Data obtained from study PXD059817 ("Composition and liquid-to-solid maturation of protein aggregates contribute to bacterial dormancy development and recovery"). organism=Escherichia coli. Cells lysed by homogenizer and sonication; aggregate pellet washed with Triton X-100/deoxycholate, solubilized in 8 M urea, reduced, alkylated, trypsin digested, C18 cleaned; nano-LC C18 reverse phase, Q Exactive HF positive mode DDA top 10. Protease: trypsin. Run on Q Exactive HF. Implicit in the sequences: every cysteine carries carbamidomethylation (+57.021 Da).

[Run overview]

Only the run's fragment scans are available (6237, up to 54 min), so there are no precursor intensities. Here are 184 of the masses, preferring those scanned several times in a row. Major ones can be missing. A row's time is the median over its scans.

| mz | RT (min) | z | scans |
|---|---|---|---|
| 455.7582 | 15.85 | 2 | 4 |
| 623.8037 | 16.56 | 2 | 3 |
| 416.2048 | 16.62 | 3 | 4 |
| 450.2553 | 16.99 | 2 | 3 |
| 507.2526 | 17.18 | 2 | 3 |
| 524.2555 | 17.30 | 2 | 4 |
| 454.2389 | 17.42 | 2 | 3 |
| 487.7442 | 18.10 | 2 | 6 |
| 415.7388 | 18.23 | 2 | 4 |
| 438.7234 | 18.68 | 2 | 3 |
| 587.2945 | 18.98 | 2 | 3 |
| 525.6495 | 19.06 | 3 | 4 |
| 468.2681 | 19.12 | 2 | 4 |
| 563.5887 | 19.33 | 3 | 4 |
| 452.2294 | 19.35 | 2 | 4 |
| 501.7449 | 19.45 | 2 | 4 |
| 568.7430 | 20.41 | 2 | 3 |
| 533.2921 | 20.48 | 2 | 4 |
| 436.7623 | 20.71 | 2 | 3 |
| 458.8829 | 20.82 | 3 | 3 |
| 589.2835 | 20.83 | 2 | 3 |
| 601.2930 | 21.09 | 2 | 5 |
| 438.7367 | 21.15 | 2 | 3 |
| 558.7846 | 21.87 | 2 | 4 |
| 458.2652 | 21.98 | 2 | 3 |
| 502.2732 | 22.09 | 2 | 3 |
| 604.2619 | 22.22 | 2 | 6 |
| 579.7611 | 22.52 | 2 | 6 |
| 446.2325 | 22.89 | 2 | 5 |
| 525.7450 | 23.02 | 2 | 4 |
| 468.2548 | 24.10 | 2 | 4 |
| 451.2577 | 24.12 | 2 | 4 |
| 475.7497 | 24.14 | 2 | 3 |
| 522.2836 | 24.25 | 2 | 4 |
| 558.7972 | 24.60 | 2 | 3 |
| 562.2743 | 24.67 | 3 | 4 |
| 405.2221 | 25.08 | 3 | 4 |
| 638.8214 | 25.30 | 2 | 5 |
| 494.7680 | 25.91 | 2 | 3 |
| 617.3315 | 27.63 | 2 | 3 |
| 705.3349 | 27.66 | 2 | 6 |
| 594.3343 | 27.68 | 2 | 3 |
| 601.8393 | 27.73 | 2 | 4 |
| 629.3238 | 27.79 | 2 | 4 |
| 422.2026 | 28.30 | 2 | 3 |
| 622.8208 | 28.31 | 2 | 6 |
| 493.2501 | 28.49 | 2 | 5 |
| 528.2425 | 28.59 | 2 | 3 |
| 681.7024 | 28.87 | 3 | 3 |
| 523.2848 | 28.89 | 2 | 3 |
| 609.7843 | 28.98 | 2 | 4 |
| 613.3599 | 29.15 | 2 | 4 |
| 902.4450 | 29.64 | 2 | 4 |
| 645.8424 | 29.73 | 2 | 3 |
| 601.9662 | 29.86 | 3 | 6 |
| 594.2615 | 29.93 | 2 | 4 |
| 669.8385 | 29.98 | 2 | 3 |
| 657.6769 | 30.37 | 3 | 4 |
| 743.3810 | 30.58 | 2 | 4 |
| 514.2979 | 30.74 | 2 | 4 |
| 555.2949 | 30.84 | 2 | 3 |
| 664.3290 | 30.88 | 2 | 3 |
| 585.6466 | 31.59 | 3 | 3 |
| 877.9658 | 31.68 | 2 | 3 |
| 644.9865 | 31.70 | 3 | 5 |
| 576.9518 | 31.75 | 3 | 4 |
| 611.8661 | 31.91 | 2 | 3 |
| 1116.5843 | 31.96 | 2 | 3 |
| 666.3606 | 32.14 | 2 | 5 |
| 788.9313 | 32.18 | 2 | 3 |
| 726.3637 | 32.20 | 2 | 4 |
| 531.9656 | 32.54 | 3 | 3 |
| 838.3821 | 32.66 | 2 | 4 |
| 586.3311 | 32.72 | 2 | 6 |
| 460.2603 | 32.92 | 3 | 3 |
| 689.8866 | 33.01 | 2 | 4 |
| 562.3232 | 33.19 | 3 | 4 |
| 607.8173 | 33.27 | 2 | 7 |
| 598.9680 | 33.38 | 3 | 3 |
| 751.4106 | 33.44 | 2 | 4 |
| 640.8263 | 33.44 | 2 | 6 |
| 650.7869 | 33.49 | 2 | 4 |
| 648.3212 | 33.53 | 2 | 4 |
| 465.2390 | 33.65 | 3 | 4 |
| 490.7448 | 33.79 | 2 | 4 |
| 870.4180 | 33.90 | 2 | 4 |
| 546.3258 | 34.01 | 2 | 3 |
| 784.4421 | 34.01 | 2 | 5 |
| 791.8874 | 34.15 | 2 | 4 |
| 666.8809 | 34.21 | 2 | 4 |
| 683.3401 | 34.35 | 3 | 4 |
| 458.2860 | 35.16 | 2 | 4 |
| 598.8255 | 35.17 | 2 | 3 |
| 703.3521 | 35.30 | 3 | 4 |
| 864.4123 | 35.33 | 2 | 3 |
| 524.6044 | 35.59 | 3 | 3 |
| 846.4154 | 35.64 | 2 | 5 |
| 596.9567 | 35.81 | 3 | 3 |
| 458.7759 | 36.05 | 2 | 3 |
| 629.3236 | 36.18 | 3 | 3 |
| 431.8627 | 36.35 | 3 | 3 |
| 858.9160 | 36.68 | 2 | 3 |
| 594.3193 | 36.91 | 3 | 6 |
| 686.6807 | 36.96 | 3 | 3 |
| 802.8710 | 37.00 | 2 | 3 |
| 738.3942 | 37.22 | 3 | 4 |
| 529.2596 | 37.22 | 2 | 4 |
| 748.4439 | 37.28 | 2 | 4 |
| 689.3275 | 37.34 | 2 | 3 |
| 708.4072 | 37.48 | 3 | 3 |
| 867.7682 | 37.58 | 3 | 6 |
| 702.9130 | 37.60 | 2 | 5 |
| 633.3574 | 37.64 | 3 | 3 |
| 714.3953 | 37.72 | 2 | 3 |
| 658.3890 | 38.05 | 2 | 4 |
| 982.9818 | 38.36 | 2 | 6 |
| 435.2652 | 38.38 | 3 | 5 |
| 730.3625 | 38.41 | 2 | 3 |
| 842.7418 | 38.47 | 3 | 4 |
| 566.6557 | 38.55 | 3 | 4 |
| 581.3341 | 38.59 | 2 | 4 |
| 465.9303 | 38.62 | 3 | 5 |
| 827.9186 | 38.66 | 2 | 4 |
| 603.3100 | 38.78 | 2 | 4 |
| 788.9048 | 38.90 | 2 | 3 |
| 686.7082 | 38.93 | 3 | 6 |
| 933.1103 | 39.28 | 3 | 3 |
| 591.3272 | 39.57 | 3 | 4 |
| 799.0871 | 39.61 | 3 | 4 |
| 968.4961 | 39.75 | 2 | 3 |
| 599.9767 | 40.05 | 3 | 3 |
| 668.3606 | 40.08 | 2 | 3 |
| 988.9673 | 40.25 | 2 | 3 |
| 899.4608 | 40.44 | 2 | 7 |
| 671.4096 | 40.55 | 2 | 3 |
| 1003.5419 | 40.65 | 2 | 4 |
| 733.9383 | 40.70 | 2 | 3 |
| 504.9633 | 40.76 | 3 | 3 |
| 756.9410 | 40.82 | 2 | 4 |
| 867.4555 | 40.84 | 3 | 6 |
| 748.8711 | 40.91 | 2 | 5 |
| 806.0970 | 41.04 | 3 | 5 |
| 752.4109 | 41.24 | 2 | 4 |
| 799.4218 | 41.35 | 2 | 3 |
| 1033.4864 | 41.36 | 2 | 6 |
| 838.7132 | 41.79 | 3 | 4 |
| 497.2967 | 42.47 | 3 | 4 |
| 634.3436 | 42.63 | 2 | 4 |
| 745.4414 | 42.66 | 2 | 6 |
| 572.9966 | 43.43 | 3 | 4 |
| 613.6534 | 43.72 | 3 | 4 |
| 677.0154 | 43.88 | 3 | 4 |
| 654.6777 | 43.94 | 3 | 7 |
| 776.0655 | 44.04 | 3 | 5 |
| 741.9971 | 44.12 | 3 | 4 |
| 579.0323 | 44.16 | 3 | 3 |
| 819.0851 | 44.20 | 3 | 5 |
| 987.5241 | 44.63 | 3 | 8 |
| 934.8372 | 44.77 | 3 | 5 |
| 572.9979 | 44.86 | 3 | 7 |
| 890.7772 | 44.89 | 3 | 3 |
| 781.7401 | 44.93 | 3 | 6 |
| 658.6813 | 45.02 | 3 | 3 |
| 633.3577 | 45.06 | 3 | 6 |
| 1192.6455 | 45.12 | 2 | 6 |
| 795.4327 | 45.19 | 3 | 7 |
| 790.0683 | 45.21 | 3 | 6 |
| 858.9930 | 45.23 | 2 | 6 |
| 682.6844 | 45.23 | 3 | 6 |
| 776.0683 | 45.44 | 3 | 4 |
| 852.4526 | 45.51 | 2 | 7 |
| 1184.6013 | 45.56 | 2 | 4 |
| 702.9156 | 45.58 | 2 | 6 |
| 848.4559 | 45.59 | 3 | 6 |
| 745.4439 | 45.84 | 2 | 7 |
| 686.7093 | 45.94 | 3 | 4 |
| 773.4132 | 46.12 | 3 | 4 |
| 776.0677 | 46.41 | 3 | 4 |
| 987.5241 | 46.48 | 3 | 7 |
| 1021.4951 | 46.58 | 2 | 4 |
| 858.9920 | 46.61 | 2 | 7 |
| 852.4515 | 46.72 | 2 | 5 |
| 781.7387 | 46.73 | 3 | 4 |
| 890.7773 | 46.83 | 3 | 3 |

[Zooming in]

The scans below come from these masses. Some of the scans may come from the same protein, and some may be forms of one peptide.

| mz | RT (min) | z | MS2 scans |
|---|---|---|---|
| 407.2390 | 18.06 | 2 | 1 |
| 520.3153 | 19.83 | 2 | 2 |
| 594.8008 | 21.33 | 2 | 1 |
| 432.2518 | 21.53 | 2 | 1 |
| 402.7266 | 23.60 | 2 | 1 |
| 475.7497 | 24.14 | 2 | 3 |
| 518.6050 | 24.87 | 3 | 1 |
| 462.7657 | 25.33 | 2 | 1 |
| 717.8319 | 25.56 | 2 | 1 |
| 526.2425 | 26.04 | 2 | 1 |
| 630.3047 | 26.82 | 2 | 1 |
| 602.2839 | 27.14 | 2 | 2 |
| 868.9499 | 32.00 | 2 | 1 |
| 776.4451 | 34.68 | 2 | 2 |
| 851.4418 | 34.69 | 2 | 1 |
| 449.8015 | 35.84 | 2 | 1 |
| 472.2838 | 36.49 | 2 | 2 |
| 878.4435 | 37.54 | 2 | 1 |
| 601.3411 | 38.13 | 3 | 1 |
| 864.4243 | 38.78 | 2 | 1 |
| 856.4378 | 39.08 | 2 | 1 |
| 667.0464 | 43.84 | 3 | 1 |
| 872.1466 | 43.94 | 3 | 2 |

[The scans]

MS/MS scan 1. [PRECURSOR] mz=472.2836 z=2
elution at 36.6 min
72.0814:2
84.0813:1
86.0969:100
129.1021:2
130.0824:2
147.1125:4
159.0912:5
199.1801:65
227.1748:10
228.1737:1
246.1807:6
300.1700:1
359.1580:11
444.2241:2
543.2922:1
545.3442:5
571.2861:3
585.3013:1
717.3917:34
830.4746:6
Top candidate: LIGDWLVK [near certain, 99%]
Protein: Galactofuranose-binding protein YtfQ (ytfQ, P39325)
Peak assignments:
Imm-V	72.0814
Imm-K-NH3	84.0813
Imm-L/I	86.0969
y1-H2O+	129.1021
y1+	147.1125
Imm-W	159.0912
a2+	199.1801
b2+	227.1748
y2+	246.1807
int WL	300.1700
y4+	545.3442
b5+	585.3013
y6+	717.3917
y7+	830.4746

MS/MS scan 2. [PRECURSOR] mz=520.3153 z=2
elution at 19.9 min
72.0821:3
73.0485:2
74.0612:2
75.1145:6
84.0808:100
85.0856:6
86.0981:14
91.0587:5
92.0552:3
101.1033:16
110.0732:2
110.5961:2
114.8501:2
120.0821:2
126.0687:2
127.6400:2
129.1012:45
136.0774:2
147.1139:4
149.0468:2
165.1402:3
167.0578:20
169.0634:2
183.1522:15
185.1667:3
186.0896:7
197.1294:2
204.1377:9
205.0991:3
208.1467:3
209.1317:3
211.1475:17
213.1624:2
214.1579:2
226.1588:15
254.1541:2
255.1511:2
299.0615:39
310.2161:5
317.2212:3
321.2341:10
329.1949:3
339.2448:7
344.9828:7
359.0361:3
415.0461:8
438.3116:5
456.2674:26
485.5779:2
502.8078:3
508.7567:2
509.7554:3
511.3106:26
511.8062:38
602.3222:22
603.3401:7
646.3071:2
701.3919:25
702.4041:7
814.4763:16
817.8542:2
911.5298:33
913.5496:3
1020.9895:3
Top candidate: KPLVTTAGPR [near certain, 99%]
Protein: Uncharacterized lipoprotein YdcL (ydcL, P64452)
Peak assignments:
Imm-V	72.0821
Imm-T	74.0612
Imm-K-NH3	84.0808
Imm-K-NH3 M+1	85.0856
Imm-L/I	86.0981
b2-H2O+	208.1467
b2-NH3+	209.1317
b2+	226.1588
b3-H2O+	321.2341
y3+	329.1949
b3+	339.2448
b4+	438.3116
y9++	456.2674
precursor-H2O++	511.3106
precursor-NH3++	511.8062
y6+	602.3222
y7+	701.3919
y8+	814.4763
y9+	911.5298

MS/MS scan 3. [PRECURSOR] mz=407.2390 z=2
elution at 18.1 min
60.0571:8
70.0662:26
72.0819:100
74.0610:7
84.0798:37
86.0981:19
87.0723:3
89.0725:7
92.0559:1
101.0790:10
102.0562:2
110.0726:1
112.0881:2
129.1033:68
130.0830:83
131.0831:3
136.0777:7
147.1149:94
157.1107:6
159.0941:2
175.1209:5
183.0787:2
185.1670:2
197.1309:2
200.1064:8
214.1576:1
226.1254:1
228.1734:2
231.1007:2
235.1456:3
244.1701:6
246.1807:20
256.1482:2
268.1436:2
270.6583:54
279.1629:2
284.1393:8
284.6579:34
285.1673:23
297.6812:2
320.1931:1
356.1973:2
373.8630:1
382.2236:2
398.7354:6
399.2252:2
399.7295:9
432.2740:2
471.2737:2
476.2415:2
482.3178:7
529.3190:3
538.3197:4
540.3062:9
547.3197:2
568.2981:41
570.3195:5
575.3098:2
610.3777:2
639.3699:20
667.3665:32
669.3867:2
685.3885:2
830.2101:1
Top candidate: [Gln->pyro-Glu]-QITELVK [likely, 75%]
Protein: Phosphoglycerol transferase I (mdoB, Q8XB59), if the peptide is right
Peak assignments:
Imm-V	72.0819
Imm-T	74.0610
Imm-K-NH3	84.0798
Imm-L/I	86.0981
Imm-E	102.0562
y1-H2O+	129.1033
y1+	147.1149
a2+	197.1309
y2+	246.1807
y4-NH3+	471.2737
a5+	540.3062
b5+	568.2981
a6+	639.3699
b6+	667.3665

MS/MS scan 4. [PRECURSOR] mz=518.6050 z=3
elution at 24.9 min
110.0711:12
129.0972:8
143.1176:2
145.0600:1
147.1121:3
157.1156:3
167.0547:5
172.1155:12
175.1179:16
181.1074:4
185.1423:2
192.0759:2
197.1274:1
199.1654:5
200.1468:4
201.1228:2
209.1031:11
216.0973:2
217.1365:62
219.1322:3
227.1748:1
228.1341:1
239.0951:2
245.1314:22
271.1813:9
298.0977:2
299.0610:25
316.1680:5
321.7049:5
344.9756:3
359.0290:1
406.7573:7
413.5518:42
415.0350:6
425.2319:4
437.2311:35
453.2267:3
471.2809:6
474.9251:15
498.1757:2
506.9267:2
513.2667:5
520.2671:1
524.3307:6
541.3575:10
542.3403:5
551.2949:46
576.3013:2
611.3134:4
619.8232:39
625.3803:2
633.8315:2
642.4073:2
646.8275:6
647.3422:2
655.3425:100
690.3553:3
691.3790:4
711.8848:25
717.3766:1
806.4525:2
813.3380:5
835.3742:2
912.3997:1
Top candidate: MLAHCEAVTPIRR [near certain, 99%]
Protein: Enoyl-[acyl-carrier-protein] reductase [NADH] FabI (fabI, P0AEK5)
Peak assignments:
Imm-H	110.0711
y1+	175.1179
int AH-CO	181.1074
int VT	201.1228
int AH	209.1031
a2+	217.1365
b2+	245.1314
y4++	271.1813
int HC	298.0977
b3+	316.1680
y5++	321.7049
y7++	406.7573
y10+++	413.5518
a4+	425.2319
y11+++	437.2311
b4+	453.2267
y8++	471.2809
y12+++	474.9251
int AHCE	498.1757
y4-NH3+	524.3307
y4+	541.3575
y9++	551.2949
y10-NH3++	611.3134
y10++	619.8232
y5-NH3+	625.3803
y5+	642.4073
y11-NH3++	646.8275
y11++	655.3425
b12++	690.3553
y12++	711.8848
b7+	813.3380
b8+	912.3997

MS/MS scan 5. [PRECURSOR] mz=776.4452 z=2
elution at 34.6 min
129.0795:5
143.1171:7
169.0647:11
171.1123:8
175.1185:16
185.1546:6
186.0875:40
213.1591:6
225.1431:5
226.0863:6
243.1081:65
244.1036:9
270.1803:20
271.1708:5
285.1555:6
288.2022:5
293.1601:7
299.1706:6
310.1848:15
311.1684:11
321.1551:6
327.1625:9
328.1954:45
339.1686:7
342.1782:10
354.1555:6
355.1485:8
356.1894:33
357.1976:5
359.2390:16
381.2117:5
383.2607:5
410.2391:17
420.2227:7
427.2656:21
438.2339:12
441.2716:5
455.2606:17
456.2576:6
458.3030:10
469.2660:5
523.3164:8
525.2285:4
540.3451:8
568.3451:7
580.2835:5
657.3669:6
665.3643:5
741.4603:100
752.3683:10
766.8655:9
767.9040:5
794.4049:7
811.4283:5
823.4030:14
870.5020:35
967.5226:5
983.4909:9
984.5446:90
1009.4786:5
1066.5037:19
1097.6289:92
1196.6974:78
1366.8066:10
Top candidate: GQGIVLNEPSVVAIR [near certain, 99%]
Protein: Cell shape-determining protein MreB (mreB, P0A9X4)
Peak assignments:
int GI-CO	143.1171
int GI	171.1123
y1+	175.1185
b2+	186.0875
int IV	213.1591
b3+	243.1081
int GIV	270.1803
y2+	288.2022
int QGI	299.1706
a4+	328.1954
b4-NH3+	339.1686
b4+	356.1894
y3+	359.2390
a5+	427.2656
b5-NH3+	438.2339
b5+	455.2606
y4+	458.3030
y5-NH3+	540.3451
b6+	568.3451
b7-NH3+	665.3643
y7+	741.4603
b8-NH3+	794.4049
b8+	811.4283
y8+	870.5020
y9-NH3+	967.5226
y9+	984.5446
y10+	1097.6289
y11+	1196.6974
y13+	1366.8066
Apparently also in the isolation window: QGNALGWATAGGSGFR (2+, m/z 775.38): y6+ 580.2835, y8+ 752.3683, y9+ 823.4030, y10+ 1009.4786, y11+ 1066.5037

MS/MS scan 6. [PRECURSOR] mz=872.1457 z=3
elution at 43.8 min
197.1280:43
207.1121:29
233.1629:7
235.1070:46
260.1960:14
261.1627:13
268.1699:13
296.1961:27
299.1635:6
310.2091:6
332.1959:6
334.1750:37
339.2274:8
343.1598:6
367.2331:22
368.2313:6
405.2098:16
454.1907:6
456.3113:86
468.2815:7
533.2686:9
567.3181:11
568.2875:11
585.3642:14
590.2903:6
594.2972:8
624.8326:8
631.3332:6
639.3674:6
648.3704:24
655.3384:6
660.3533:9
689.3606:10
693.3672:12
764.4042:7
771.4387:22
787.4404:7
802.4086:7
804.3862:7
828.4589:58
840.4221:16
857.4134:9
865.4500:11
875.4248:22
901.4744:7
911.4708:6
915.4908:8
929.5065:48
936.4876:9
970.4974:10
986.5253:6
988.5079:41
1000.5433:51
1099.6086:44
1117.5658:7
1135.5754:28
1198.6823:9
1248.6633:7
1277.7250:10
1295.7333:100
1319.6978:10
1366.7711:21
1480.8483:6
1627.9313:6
Top candidate: SFVAQGVDAIFIAPVVATGWEPVLK [near certain, 99%]
Protein: Galactofuranose-binding protein YtfQ (ytfQ, P39325)
Peak assignments:
int PV	197.1280
a2+	207.1121
b2+	235.1070
y2+	260.1960
int PVV	296.1961
int PVL	310.2091
int AIF	332.1959
b3+	334.1750
int GVDA	343.1598
int APVV	367.2331
b4+	405.2098
int PVVAT	468.2815
b5+	533.2686
y5+	585.3642
b6+	590.2903
y12-H2O++	639.3674
y12++	648.3704
b7+	689.3606
y6+	771.4387
b8+	804.3862
y7+	828.4589
b9-H2O+	857.4134
b9+	875.4248
y8+	929.5065
b10-H2O+	970.4974
b10+	988.5079
y9+	1000.5433
y10+	1099.6086
b11-H2O+	1117.5658
b11+	1135.5754
y11+	1198.6823
b12+	1248.6633
y12-H2O+	1277.7250
y12+	1295.7333
b13+	1319.6978
y13+	1366.7711

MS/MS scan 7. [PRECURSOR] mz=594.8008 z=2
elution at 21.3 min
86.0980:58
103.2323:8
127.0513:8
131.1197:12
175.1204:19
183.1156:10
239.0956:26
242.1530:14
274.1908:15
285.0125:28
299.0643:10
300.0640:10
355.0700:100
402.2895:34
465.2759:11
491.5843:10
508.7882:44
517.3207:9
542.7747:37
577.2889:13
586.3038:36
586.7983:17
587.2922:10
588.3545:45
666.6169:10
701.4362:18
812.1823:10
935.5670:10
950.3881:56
Top candidate: GDSNNLADKVR [near certain, 99%]
Protein: Alanine--tRNA ligase (alaS, Q8X3W8)
Peak assignments:
Imm-L/I	86.0980
y1+	175.1204
y2+	274.1908
y3+	402.2895
y8++	465.2759
y9++	508.7882
y4+	517.3207
precursor-NH3++	586.3038
y5+	588.3545
y6+	701.4362

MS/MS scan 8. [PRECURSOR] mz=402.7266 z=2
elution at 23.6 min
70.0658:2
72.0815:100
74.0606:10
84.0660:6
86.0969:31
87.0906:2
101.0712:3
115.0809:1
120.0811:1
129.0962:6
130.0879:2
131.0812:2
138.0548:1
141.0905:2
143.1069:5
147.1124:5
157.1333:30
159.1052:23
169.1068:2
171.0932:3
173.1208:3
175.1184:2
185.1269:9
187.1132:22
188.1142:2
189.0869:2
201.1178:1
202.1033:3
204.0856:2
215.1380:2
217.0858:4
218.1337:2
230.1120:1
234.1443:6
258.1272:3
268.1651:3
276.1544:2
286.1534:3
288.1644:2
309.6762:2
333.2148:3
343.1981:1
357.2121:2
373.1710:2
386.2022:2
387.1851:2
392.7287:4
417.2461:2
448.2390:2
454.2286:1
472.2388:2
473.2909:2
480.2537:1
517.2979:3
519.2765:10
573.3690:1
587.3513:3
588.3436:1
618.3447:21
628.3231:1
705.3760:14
Top candidate: VSVADVSK [near certain, 99%]
Protein: PTS system glucose-specific EIICB component (ptsG, P69788)
Peak assignments:
Imm-V	72.0815
y1-NH3+	130.0879
y1+	147.1124
y2+	234.1443
b3-H2O+	268.1651
y6++	309.6762
y3+	333.2148
b4+	357.2121
int SVAD	373.1710
y4+	448.2390
b5-H2O+	454.2286
b5+	472.2388
y5+	519.2765
y6+	618.3447
y7+	705.3760

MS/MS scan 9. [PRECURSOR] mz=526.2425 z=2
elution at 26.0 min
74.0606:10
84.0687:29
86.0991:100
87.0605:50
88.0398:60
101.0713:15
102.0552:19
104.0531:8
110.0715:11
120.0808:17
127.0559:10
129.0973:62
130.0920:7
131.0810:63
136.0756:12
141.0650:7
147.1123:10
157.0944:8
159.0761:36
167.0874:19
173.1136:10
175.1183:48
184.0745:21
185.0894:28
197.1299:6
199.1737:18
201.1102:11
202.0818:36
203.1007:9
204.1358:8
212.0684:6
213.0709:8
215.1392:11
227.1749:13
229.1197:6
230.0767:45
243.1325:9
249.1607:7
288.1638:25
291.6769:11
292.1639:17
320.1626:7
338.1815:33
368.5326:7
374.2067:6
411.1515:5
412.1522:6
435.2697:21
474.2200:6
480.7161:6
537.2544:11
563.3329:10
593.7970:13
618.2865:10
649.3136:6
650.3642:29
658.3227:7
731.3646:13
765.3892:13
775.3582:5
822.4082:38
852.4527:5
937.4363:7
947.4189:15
Top candidate: NDGDSQFIR [near certain, 99%]
Protein: RNA polymerase sigma-54 factor (rpoN, P24255)
Peak assignments:
Imm-D	88.0398
Imm-Q	101.0713
Imm-F	120.0808
y1+	175.1183
a2+	202.0818
b2-H2O+	212.0684
b2+	230.0767
y3+	435.2697
y4+	563.3329
y5+	650.3642
y6+	765.3892
y7+	822.4082
y8+	937.4363

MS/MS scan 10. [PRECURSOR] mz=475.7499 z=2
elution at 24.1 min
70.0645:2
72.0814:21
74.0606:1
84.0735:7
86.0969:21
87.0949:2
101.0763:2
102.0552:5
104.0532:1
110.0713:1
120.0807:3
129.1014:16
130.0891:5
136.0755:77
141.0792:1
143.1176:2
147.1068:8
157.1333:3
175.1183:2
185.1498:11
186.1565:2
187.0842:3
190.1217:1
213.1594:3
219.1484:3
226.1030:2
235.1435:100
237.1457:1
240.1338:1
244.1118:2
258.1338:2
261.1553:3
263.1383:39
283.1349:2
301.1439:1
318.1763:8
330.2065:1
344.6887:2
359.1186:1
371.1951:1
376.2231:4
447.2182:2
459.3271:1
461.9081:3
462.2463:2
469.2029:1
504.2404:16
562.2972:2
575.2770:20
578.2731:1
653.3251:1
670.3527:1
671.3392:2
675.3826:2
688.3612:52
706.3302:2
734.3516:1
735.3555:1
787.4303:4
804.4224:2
Top candidate: YVLAGEGNK [near certain, 99%]
Protein: Enolase (eno, P0A6Q1)
Peak assignments:
Imm-V	72.0814
Imm-L/I	86.0969
Imm-E	102.0552
y1-H2O+	129.1014
Imm-Y	136.0755
int VL	213.1594
a2+	235.1435
y5-NH3++	244.1118
y2+	261.1553
b2+	263.1383
y3+	318.1763
b3+	376.2231
y4+	447.2182
y5+	504.2404
y6+	575.2770
y7-H2O+	670.3527
y7-NH3+	671.3392
y7+	688.3612
y8+	787.4303

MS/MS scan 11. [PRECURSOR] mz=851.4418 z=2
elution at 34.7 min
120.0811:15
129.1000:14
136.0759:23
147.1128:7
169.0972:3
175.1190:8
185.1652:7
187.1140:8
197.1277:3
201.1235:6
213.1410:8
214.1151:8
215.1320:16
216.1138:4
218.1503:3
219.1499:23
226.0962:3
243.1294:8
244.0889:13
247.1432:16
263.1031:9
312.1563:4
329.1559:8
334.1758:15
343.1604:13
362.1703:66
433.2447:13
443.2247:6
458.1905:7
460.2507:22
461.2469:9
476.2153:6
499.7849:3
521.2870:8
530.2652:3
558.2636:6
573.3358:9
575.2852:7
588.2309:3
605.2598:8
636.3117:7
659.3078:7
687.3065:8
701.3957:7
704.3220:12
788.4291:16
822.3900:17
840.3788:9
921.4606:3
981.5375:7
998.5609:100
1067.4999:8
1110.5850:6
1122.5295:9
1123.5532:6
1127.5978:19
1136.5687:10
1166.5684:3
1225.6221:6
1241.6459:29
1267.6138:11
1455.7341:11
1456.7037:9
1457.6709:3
Top candidate: VFDVNEPLSQINQAK [near certain, 99%]
Protein: Putative monooxygenase YdhR (ydhR, P0ACX3)
Peak assignments:
Imm-F	120.0811
y1+	147.1128
y2-NH3+	201.1235
y2+	218.1503
a2+	219.1499
b2+	247.1432
int FD	263.1031
a3+	334.1758
int VNE	343.1604
b3+	362.1703
a4+	433.2447
b4-H2O+	443.2247
int DVNE	458.1905
y4+	460.2507
b4+	461.2469
int FDVN	476.2153
y9++	499.7849
b5-NH3+	558.2636
y5+	573.3358
b5+	575.2852
b6-NH3+	687.3065
y6+	701.3957
b6+	704.3220
y7+	788.4291
y9-NH3+	981.5375
y9+	998.5609
y10-NH3+	1110.5850
y10+	1127.5978
b11-NH3+	1225.6221
y11+	1241.6459
y13+	1455.7341
Apparently also in the isolation window: EISSCSNVWDFQAR (2+, m/z 849.88): y1+ 175.1190, y5+ 636.3117, y6+ 822.3900, y7+ 921.4606, y9+ 1122.5295

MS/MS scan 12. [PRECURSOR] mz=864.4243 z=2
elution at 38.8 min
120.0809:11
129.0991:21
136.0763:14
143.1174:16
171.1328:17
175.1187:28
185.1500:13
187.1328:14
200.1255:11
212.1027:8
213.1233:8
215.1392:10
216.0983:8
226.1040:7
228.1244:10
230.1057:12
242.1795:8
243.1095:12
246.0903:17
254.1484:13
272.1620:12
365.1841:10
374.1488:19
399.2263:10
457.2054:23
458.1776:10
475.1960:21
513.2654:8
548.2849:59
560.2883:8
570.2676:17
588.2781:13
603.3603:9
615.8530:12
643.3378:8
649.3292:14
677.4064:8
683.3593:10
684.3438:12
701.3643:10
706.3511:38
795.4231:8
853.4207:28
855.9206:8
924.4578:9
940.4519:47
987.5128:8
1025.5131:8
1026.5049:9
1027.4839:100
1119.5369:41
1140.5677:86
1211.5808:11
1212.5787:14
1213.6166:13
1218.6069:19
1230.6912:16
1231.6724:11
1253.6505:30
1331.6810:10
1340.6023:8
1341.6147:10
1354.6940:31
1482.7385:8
Top candidate: MNQTLLSSFGTPFER [near certain, 99%]
Protein: 3,4-dihydroxy-2-butanone 4-phosphate synthase (ribB, P0A7J1)
Peak assignments:
Imm-F	120.0809
y1+	175.1187
int TL	215.1392
int NQ	243.1095
b2+	246.0903
b3+	374.1488
b4+	475.1960
y4+	548.2849
a5+	560.2883
b5-H2O+	570.2676
b5+	588.2781
y5+	649.3292
b6-H2O+	683.3593
b6-NH3+	684.3438
b6+	701.3643
y6+	706.3511
y7+	853.4207
y8+	940.4519
y9+	1027.4839
y10+	1140.5677
y11+	1253.6505
y12+	1354.6940

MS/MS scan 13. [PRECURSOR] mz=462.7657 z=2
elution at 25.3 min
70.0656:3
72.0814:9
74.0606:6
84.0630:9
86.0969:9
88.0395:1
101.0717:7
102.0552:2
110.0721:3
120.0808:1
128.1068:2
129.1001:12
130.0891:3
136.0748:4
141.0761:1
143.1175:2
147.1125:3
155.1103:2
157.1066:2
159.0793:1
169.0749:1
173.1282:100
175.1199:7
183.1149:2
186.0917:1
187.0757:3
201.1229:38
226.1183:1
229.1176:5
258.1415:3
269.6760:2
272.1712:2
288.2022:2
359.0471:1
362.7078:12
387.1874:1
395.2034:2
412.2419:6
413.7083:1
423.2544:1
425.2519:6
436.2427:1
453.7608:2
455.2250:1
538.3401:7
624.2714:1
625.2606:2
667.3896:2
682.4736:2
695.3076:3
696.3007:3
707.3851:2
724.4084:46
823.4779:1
Top candidate: TVGELHLR [near certain, 99%]
Protein: Cytochrome bd-I ubiquinol oxidase subunit 2 (cydB, P0ABK4)
Peak assignments:
Imm-V	72.0814
a1+	74.0606
Imm-L/I	86.0969
Imm-E	102.0552
Imm-H	110.0721
y1-H2O+	157.1066
a2+	173.1282
y1+	175.1199
b2-H2O+	183.1149
b2+	201.1229
b3+	258.1415
y4++	269.6760
y2+	288.2022
y6++	362.7078
b4+	387.1874
y7++	412.2419
precursor-H2O++	453.7608
y4+	538.3401
y5+	667.3896
y6-NH3+	707.3851
y6+	724.4084
y7+	823.4779

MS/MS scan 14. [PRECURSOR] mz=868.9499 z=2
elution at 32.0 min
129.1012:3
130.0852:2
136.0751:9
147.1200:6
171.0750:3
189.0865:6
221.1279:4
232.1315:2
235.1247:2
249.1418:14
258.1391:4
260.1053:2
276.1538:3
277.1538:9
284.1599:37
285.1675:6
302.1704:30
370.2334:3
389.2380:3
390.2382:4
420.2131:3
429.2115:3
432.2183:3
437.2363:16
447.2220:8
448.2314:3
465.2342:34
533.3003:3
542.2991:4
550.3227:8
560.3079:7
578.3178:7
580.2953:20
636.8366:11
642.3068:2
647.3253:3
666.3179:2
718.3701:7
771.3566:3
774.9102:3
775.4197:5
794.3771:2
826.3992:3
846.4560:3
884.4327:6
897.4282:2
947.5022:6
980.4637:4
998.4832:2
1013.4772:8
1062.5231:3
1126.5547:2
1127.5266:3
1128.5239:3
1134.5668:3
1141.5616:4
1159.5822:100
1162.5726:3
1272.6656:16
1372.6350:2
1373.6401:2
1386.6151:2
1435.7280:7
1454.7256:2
Top candidate: STLYLPDTAKEELEK [near certain, 99%]
Protein: Galactofuranose-binding protein YtfQ (ytfQ, P39325)
Peak assignments:
y1-H2O+	129.1012
y1-NH3+	130.0852
Imm-Y	136.0751
b2-H2O+	171.0750
b2+	189.0865
y2+	276.1538
int LY	277.1538
b3-H2O+	284.1599
b3+	302.1704
y3+	389.2380
int LYL	390.2382
a4+	437.2363
b4-H2O+	447.2220
b4+	465.2342
a5+	550.3227
b5-H2O+	560.3079
b5+	578.3178
y10++	580.2953
y11++	636.8366
int PDTAKE	642.3068
y5+	647.3253
b12-NH3++	666.3179
y12++	718.3701
y13++	774.9102
y6+	775.4197
y7+	846.4560
y8+	947.5022
y9+	1062.5231
y10-H2O+	1141.5616
y10+	1159.5822
y11+	1272.6656
y12+	1435.7280

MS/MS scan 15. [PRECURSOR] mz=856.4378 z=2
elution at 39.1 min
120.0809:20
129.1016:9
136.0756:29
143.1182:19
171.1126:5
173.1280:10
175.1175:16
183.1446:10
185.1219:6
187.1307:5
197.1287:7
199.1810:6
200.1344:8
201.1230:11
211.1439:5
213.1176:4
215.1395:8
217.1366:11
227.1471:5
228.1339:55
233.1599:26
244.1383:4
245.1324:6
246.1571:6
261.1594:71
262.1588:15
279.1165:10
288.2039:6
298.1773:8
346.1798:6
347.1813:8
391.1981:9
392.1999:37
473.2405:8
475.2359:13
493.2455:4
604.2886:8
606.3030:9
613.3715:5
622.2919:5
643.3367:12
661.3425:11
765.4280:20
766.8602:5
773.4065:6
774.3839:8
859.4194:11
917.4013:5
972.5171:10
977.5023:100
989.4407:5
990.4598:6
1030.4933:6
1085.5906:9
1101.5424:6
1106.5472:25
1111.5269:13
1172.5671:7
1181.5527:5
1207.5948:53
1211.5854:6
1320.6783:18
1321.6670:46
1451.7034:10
Top candidate: IFMITEPDGTFITAR [near certain, 99%]
Protein: Uncharacterized protein YcbX (ycbX, P75863)
Peak assignments:
Imm-F	120.0809
y1+	175.1175
int IT-H2O	197.1287
int IT	215.1395
int MI-CO	217.1366
int MI	245.1324
y2+	246.1571
b2+	261.1594
int FM	279.1165
int MIT	346.1798
b3+	392.1999
int FMIT	493.2455
y7+	765.4280
y9+	977.5023
y10+	1106.5472
y11+	1207.5948
y12+	1320.6783

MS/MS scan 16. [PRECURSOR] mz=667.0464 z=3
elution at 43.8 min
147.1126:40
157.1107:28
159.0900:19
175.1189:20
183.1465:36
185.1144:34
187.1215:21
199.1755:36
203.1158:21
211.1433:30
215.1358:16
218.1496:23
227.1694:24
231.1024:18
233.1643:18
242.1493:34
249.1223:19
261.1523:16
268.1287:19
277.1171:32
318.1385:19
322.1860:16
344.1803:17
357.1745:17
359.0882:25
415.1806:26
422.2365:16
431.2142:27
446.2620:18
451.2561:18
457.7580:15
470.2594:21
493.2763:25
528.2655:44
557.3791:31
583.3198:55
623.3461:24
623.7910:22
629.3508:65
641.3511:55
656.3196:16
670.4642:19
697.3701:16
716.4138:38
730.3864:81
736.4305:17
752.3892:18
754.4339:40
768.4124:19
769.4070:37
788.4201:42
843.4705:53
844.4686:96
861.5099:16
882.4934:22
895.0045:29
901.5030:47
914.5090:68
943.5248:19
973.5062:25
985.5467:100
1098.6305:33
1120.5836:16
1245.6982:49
Top candidate: LPSTELIFIAALFHDIAK [near certain, 99%]
Protein: Bifunctional uridylyltransferase/uridylyl-removing enzyme (glnD, Q8X8Y6)
Peak assignments:
y1+	147.1126
a2+	183.1465
b2+	211.1433
y2+	218.1496
int TEL	344.1803
int PSTE	415.1806
y7++	422.2365
int STEL	431.2142
y4+	446.2620
y8++	457.7580
y9++	493.2763
b5+	528.2655
y5+	583.3198
y17+++	629.3508
b6+	641.3511
y6+	730.3864
y13++	736.4305
b7+	754.4339
y7+	843.4705
b16-H2O++	882.4934
y16++	895.0045
b8+	901.5030
y8+	914.5090
y17++	943.5248
y9+	985.5467
y10+	1098.6305
y11+	1245.6982
Apparently also in the isolation window: IINELEGIFEGAGWNVIK (3+, m/z 668.03): b4+ 470.2594, b7+ 769.4070, y8+ 844.4686, y9+ 973.5062, y10+ 1120.5836

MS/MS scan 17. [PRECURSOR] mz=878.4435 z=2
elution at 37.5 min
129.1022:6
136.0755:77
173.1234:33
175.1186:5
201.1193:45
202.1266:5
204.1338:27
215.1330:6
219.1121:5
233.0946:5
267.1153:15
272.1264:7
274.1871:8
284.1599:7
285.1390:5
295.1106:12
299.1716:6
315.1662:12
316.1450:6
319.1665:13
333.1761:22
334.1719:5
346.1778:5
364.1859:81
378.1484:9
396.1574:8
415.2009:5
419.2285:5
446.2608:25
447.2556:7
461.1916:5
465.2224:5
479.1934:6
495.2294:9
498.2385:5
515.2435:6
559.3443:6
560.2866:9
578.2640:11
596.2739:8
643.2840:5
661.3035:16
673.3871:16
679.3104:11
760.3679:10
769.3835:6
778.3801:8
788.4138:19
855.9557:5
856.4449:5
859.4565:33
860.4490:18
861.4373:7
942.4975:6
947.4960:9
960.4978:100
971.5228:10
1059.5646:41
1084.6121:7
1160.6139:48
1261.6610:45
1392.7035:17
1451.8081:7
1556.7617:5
Top candidate: SLYMTTVTADNILEGK [near certain, 99%]
Protein: Galactofuranose-binding protein YtfQ (ytfQ, P39325)
Peak assignments:
y1-H2O+	129.1022
Imm-Y	136.0755
y2+	204.1338
int MT	233.0946
int YM-CO	267.1153
int YM	295.1106
y3-H2O+	315.1662
y3+	333.1761
b3-H2O+	346.1778
b3+	364.1859
int YMT-H2O	378.1484
int YMT	396.1574
y4+	446.2608
b4+	495.2294
y5+	559.3443
b5-H2O+	578.2640
b5+	596.2739
y6+	673.3871
b6-H2O+	679.3104
y14-H2O++	769.3835
y14++	778.3801
y7+	788.4138
y8+	859.4565
y9+	960.4978
y10+	1059.5646
y11+	1160.6139
y12+	1261.6610
y13+	1392.7035

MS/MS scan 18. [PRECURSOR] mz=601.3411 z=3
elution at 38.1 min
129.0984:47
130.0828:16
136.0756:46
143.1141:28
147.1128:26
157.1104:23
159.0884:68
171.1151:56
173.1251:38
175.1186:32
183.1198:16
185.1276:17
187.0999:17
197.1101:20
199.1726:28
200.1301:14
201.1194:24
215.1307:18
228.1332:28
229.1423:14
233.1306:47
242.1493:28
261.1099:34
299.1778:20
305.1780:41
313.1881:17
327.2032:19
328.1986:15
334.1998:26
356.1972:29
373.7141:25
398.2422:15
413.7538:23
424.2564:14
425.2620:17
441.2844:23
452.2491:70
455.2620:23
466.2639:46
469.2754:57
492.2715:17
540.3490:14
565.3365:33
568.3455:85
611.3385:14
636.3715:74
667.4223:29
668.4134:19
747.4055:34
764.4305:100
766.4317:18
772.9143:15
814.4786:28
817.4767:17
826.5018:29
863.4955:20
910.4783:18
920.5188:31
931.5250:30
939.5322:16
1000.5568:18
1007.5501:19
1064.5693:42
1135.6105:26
Top candidate: LGAAGVVVAGSGVQAIFGTK [near certain, 99%]
Protein: PTS system glucose-specific EIICB component (ptsG, P69788)
Peak assignments:
y1+	147.1128
b2+	171.1151
int AI	185.1276
int VQ	228.1332
b3+	242.1493
y3+	305.1780
b4+	313.1881
int AGVV	327.2032
y7-H2O++	373.7141
a6+	441.2844
y4+	452.2491
b6+	469.2754
a7+	540.3490
y5+	565.3365
b7+	568.3455
y6+	636.3715
b8+	667.4223
y7-NH3+	747.4055
y7+	764.4305
y8+	863.4955
y9+	920.5188
b12+	939.5322
y10+	1007.5501
y11+	1064.5693
y12+	1135.6105

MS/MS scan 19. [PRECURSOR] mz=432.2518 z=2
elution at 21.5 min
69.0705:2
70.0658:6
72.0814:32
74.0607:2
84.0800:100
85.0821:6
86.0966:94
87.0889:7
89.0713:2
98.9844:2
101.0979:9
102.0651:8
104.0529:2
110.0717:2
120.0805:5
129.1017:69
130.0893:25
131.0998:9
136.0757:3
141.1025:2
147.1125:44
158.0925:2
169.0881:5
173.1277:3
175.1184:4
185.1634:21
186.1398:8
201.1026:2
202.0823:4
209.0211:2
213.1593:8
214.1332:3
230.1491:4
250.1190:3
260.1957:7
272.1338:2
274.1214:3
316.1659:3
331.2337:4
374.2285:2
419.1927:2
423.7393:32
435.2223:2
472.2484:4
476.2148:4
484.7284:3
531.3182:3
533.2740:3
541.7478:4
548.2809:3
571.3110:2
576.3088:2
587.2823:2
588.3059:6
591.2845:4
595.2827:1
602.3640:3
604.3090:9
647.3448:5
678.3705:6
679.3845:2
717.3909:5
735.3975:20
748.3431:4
Top candidate: KGFAEAIK [near certain, 99%]
Protein: Galactofuranose-binding protein YtfQ (ytfQ, P39325)
Peak assignments:
Imm-K-NH3	84.0800
Imm-K-NH3 M+1	85.0821
Imm-L/I	86.0966
Imm-F	120.0805
y1-H2O+	129.1017
y1+	147.1125
y2+	260.1957
b3-NH3+	316.1659
y3+	331.2337
int FAEA	419.1927
precursor-NH3++	423.7393
y5+	531.3182
b5+	533.2740
a6+	576.3088
b6-NH3+	587.2823
b6+	604.3090
y6+	678.3705
b7+	717.3909
y7+	735.3975

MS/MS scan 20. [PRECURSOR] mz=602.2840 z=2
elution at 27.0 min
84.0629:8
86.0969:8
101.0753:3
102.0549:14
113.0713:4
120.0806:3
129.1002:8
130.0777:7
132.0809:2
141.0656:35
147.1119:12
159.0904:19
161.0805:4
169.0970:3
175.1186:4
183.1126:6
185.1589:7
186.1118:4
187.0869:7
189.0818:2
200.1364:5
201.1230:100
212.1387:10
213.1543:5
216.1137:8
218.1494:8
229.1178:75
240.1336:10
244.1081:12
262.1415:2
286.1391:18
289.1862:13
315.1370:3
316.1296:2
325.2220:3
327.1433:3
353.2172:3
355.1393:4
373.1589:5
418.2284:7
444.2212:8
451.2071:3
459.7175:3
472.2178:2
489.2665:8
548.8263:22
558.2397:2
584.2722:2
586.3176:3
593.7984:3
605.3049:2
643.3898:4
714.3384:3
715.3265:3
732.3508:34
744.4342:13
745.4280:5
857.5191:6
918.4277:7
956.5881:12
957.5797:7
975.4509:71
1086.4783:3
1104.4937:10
Top candidate: VEGWENAEAAK [near certain, 99%]
Protein: Inorganic pyrophosphatase (ppa, P0A7B0)
Peak assignments:
Imm-E	102.0549
y1-H2O+	129.1002
y1+	147.1119
Imm-W	159.0904
a2+	201.1230
int GW-CO	216.1137
y2+	218.1494
b2+	229.1178
int GW	244.1081
b3+	286.1391
y3+	289.1862
int WE	316.1296
y4+	418.2284
a4+	444.2212
y8-NH3++	451.2071
y8++	459.7175
b4+	472.2178
y5+	489.2665
y7-H2O+	714.3384
y7-NH3+	715.3265
y7+	732.3508
y8+	918.4277
y9+	975.4509
y10-H2O+	1086.4783
y10+	1104.4937

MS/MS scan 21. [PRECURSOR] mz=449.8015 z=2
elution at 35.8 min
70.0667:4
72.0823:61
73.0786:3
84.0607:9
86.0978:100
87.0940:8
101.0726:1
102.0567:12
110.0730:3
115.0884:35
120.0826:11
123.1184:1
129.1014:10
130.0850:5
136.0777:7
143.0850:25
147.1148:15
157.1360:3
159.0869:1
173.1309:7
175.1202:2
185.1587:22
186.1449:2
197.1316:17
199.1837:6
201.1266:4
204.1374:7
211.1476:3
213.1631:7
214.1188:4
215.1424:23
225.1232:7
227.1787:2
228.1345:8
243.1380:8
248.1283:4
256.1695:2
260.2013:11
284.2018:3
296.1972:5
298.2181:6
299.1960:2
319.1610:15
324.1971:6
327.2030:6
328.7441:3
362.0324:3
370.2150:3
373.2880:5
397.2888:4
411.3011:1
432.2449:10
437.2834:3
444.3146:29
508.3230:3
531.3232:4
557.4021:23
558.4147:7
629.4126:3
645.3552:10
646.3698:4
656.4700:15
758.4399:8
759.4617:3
Top candidate: ELVIALIK [near certain, 99%]
Protein: ATP-dependent RNA helicase HrpA (hrpA, P43329)
Peak assignments:
Imm-V	72.0823
Imm-L/I	86.0978
a1+	102.0567
y1-NH3+	130.0850
y1+	147.1148
int LI-CO	199.1837
int LV	213.1631
a2+	215.1424
b2-H2O+	225.1232
int LI	227.1787
b2+	243.1380
y2+	260.2013
int VIA	284.2018
int IAL	298.2181
b3-H2O+	324.1971
y6++	328.7441
y3+	373.2880
int LVIA	397.2888
int IALI	411.3011
b4-H2O+	437.2834
y4+	444.3146
b5-H2O+	508.3230
y5+	557.4021
y6+	656.4700

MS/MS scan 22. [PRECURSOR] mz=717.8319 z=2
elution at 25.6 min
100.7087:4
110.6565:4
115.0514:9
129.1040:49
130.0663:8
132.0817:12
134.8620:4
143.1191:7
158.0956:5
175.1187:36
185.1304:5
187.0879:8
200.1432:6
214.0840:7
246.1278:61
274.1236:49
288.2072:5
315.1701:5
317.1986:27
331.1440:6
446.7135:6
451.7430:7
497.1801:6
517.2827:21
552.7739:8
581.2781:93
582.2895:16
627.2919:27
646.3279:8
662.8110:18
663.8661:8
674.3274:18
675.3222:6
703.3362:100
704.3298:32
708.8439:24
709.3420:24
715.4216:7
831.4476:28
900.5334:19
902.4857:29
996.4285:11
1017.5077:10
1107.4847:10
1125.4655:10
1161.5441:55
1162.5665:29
Top candidate: SWGSDAKGEAEAAR [near certain, 99%]
Protein: Uncharacterized protein YgaM (ygaM, P0ADQ9)
Peak assignments:
y1-NH3+	158.0956
y1+	175.1187
int AK	200.1432
a2+	246.1278
b2+	274.1236
int DAK	315.1701
y3+	317.1986
b3+	331.1440
y9++	451.7430
y5+	517.2827
y11++	552.7739
y12++	581.2781
y6+	646.3279
y13++	674.3274
y7+	703.3362
precursor-H2O++	708.8439
precursor-NH3++	709.3420
y8+	831.4476
y9+	902.4857
y10+	1017.5077
y12+	1161.5441

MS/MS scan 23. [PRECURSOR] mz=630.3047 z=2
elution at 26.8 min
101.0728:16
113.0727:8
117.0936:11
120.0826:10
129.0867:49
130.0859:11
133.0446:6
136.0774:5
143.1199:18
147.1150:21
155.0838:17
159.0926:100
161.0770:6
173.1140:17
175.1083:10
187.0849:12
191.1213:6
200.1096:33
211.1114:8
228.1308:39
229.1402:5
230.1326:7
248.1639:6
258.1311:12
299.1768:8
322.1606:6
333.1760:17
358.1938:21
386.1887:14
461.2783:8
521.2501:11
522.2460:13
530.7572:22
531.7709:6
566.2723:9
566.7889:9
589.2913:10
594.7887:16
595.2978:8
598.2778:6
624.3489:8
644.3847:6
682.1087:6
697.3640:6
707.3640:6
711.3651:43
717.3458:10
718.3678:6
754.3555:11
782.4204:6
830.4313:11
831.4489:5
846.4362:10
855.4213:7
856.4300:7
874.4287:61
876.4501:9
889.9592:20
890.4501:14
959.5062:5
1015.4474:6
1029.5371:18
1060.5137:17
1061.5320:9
Top candidate: AGAWYSYKGEK [near certain, 99%]
Protein: Protein RecA (recA, P0A7G8)
Peak assignments:
a2+	101.0728
y1-NH3+	130.0859
Imm-Y	136.0774
y1+	147.1150
Imm-W	159.0926
y3+	333.1760
b4+	386.1887
y4+	461.2783
y8-NH3++	522.2460
y8++	530.7572
y9++	566.2723
y10++	594.7887
y6+	711.3651
y7-H2O+	856.4300
y7+	874.4287
y8+	1060.5137

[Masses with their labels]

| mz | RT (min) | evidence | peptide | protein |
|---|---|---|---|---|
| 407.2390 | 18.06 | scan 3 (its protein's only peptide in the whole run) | [Gln->pyro-Glu]-QITELVK (uncertain) | mdoB, if the peptide is right (rests on one peptide) |
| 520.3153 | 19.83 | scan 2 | KPLVTTAGPR | ydcL |
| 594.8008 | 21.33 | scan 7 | GDSNNLADKVR | alaS |
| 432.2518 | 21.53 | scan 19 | KGFAEAIK | ytfQ |
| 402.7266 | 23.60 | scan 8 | VSVADVSK | ptsG |
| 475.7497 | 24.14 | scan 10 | YVLAGEGNK | eno |
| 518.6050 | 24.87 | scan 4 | MLAHCEAVTPIRR | fabI |
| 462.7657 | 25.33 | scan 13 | TVGELHLR | cydB |
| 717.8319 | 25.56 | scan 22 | SWGSDAKGEAEAAR | ygaM |
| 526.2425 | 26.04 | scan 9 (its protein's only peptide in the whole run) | NDGDSQFIR | rpoN (rests on one peptide) |
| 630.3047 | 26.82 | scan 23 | AGAWYSYKGEK | recA |
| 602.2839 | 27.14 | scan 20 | VEGWENAEAAK | ppa |
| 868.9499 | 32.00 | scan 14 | STLYLPDTAKEELEK | ytfQ |
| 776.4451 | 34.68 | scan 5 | GQGIVLNEPSVVAIR | mreB |
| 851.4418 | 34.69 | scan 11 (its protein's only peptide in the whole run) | VFDVNEPLSQINQAK | ydhR (rests on one peptide) |
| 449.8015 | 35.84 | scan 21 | ELVIALIK | hrpA |
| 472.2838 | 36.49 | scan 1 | LIGDWLVK | ytfQ |
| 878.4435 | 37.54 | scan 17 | SLYMTTVTADNILEGK | ytfQ |
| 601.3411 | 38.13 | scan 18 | LGAAGVVVAGSGVQAIFGTK | ptsG |
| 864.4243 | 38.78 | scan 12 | MNQTLLSSFGTPFER | ribB |
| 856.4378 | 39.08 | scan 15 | IFMITEPDGTFITAR | ycbX |
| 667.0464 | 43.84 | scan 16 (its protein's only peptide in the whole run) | LPSTELIFIAALFHDIAK | glnD (rests on one peptide) |
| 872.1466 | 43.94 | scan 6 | SFVAQGVDAIFIAPVVATGWEPVLK | ytfQ |

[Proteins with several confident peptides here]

- Scans 1, 6, 14, 17 and 19: 5 peptides of Galactofuranose-binding protein YtfQ (ytfQ, P39325). These scans cover residues 74-98, 120-143, 169-176 and 298-312 of its 318 residues.
- Scans 8 and 18: 2 peptides of PTS system glucose-specific EIICB component (ptsG, P69788). These scans cover residues 427-434 and 443-462 of its 477 residues.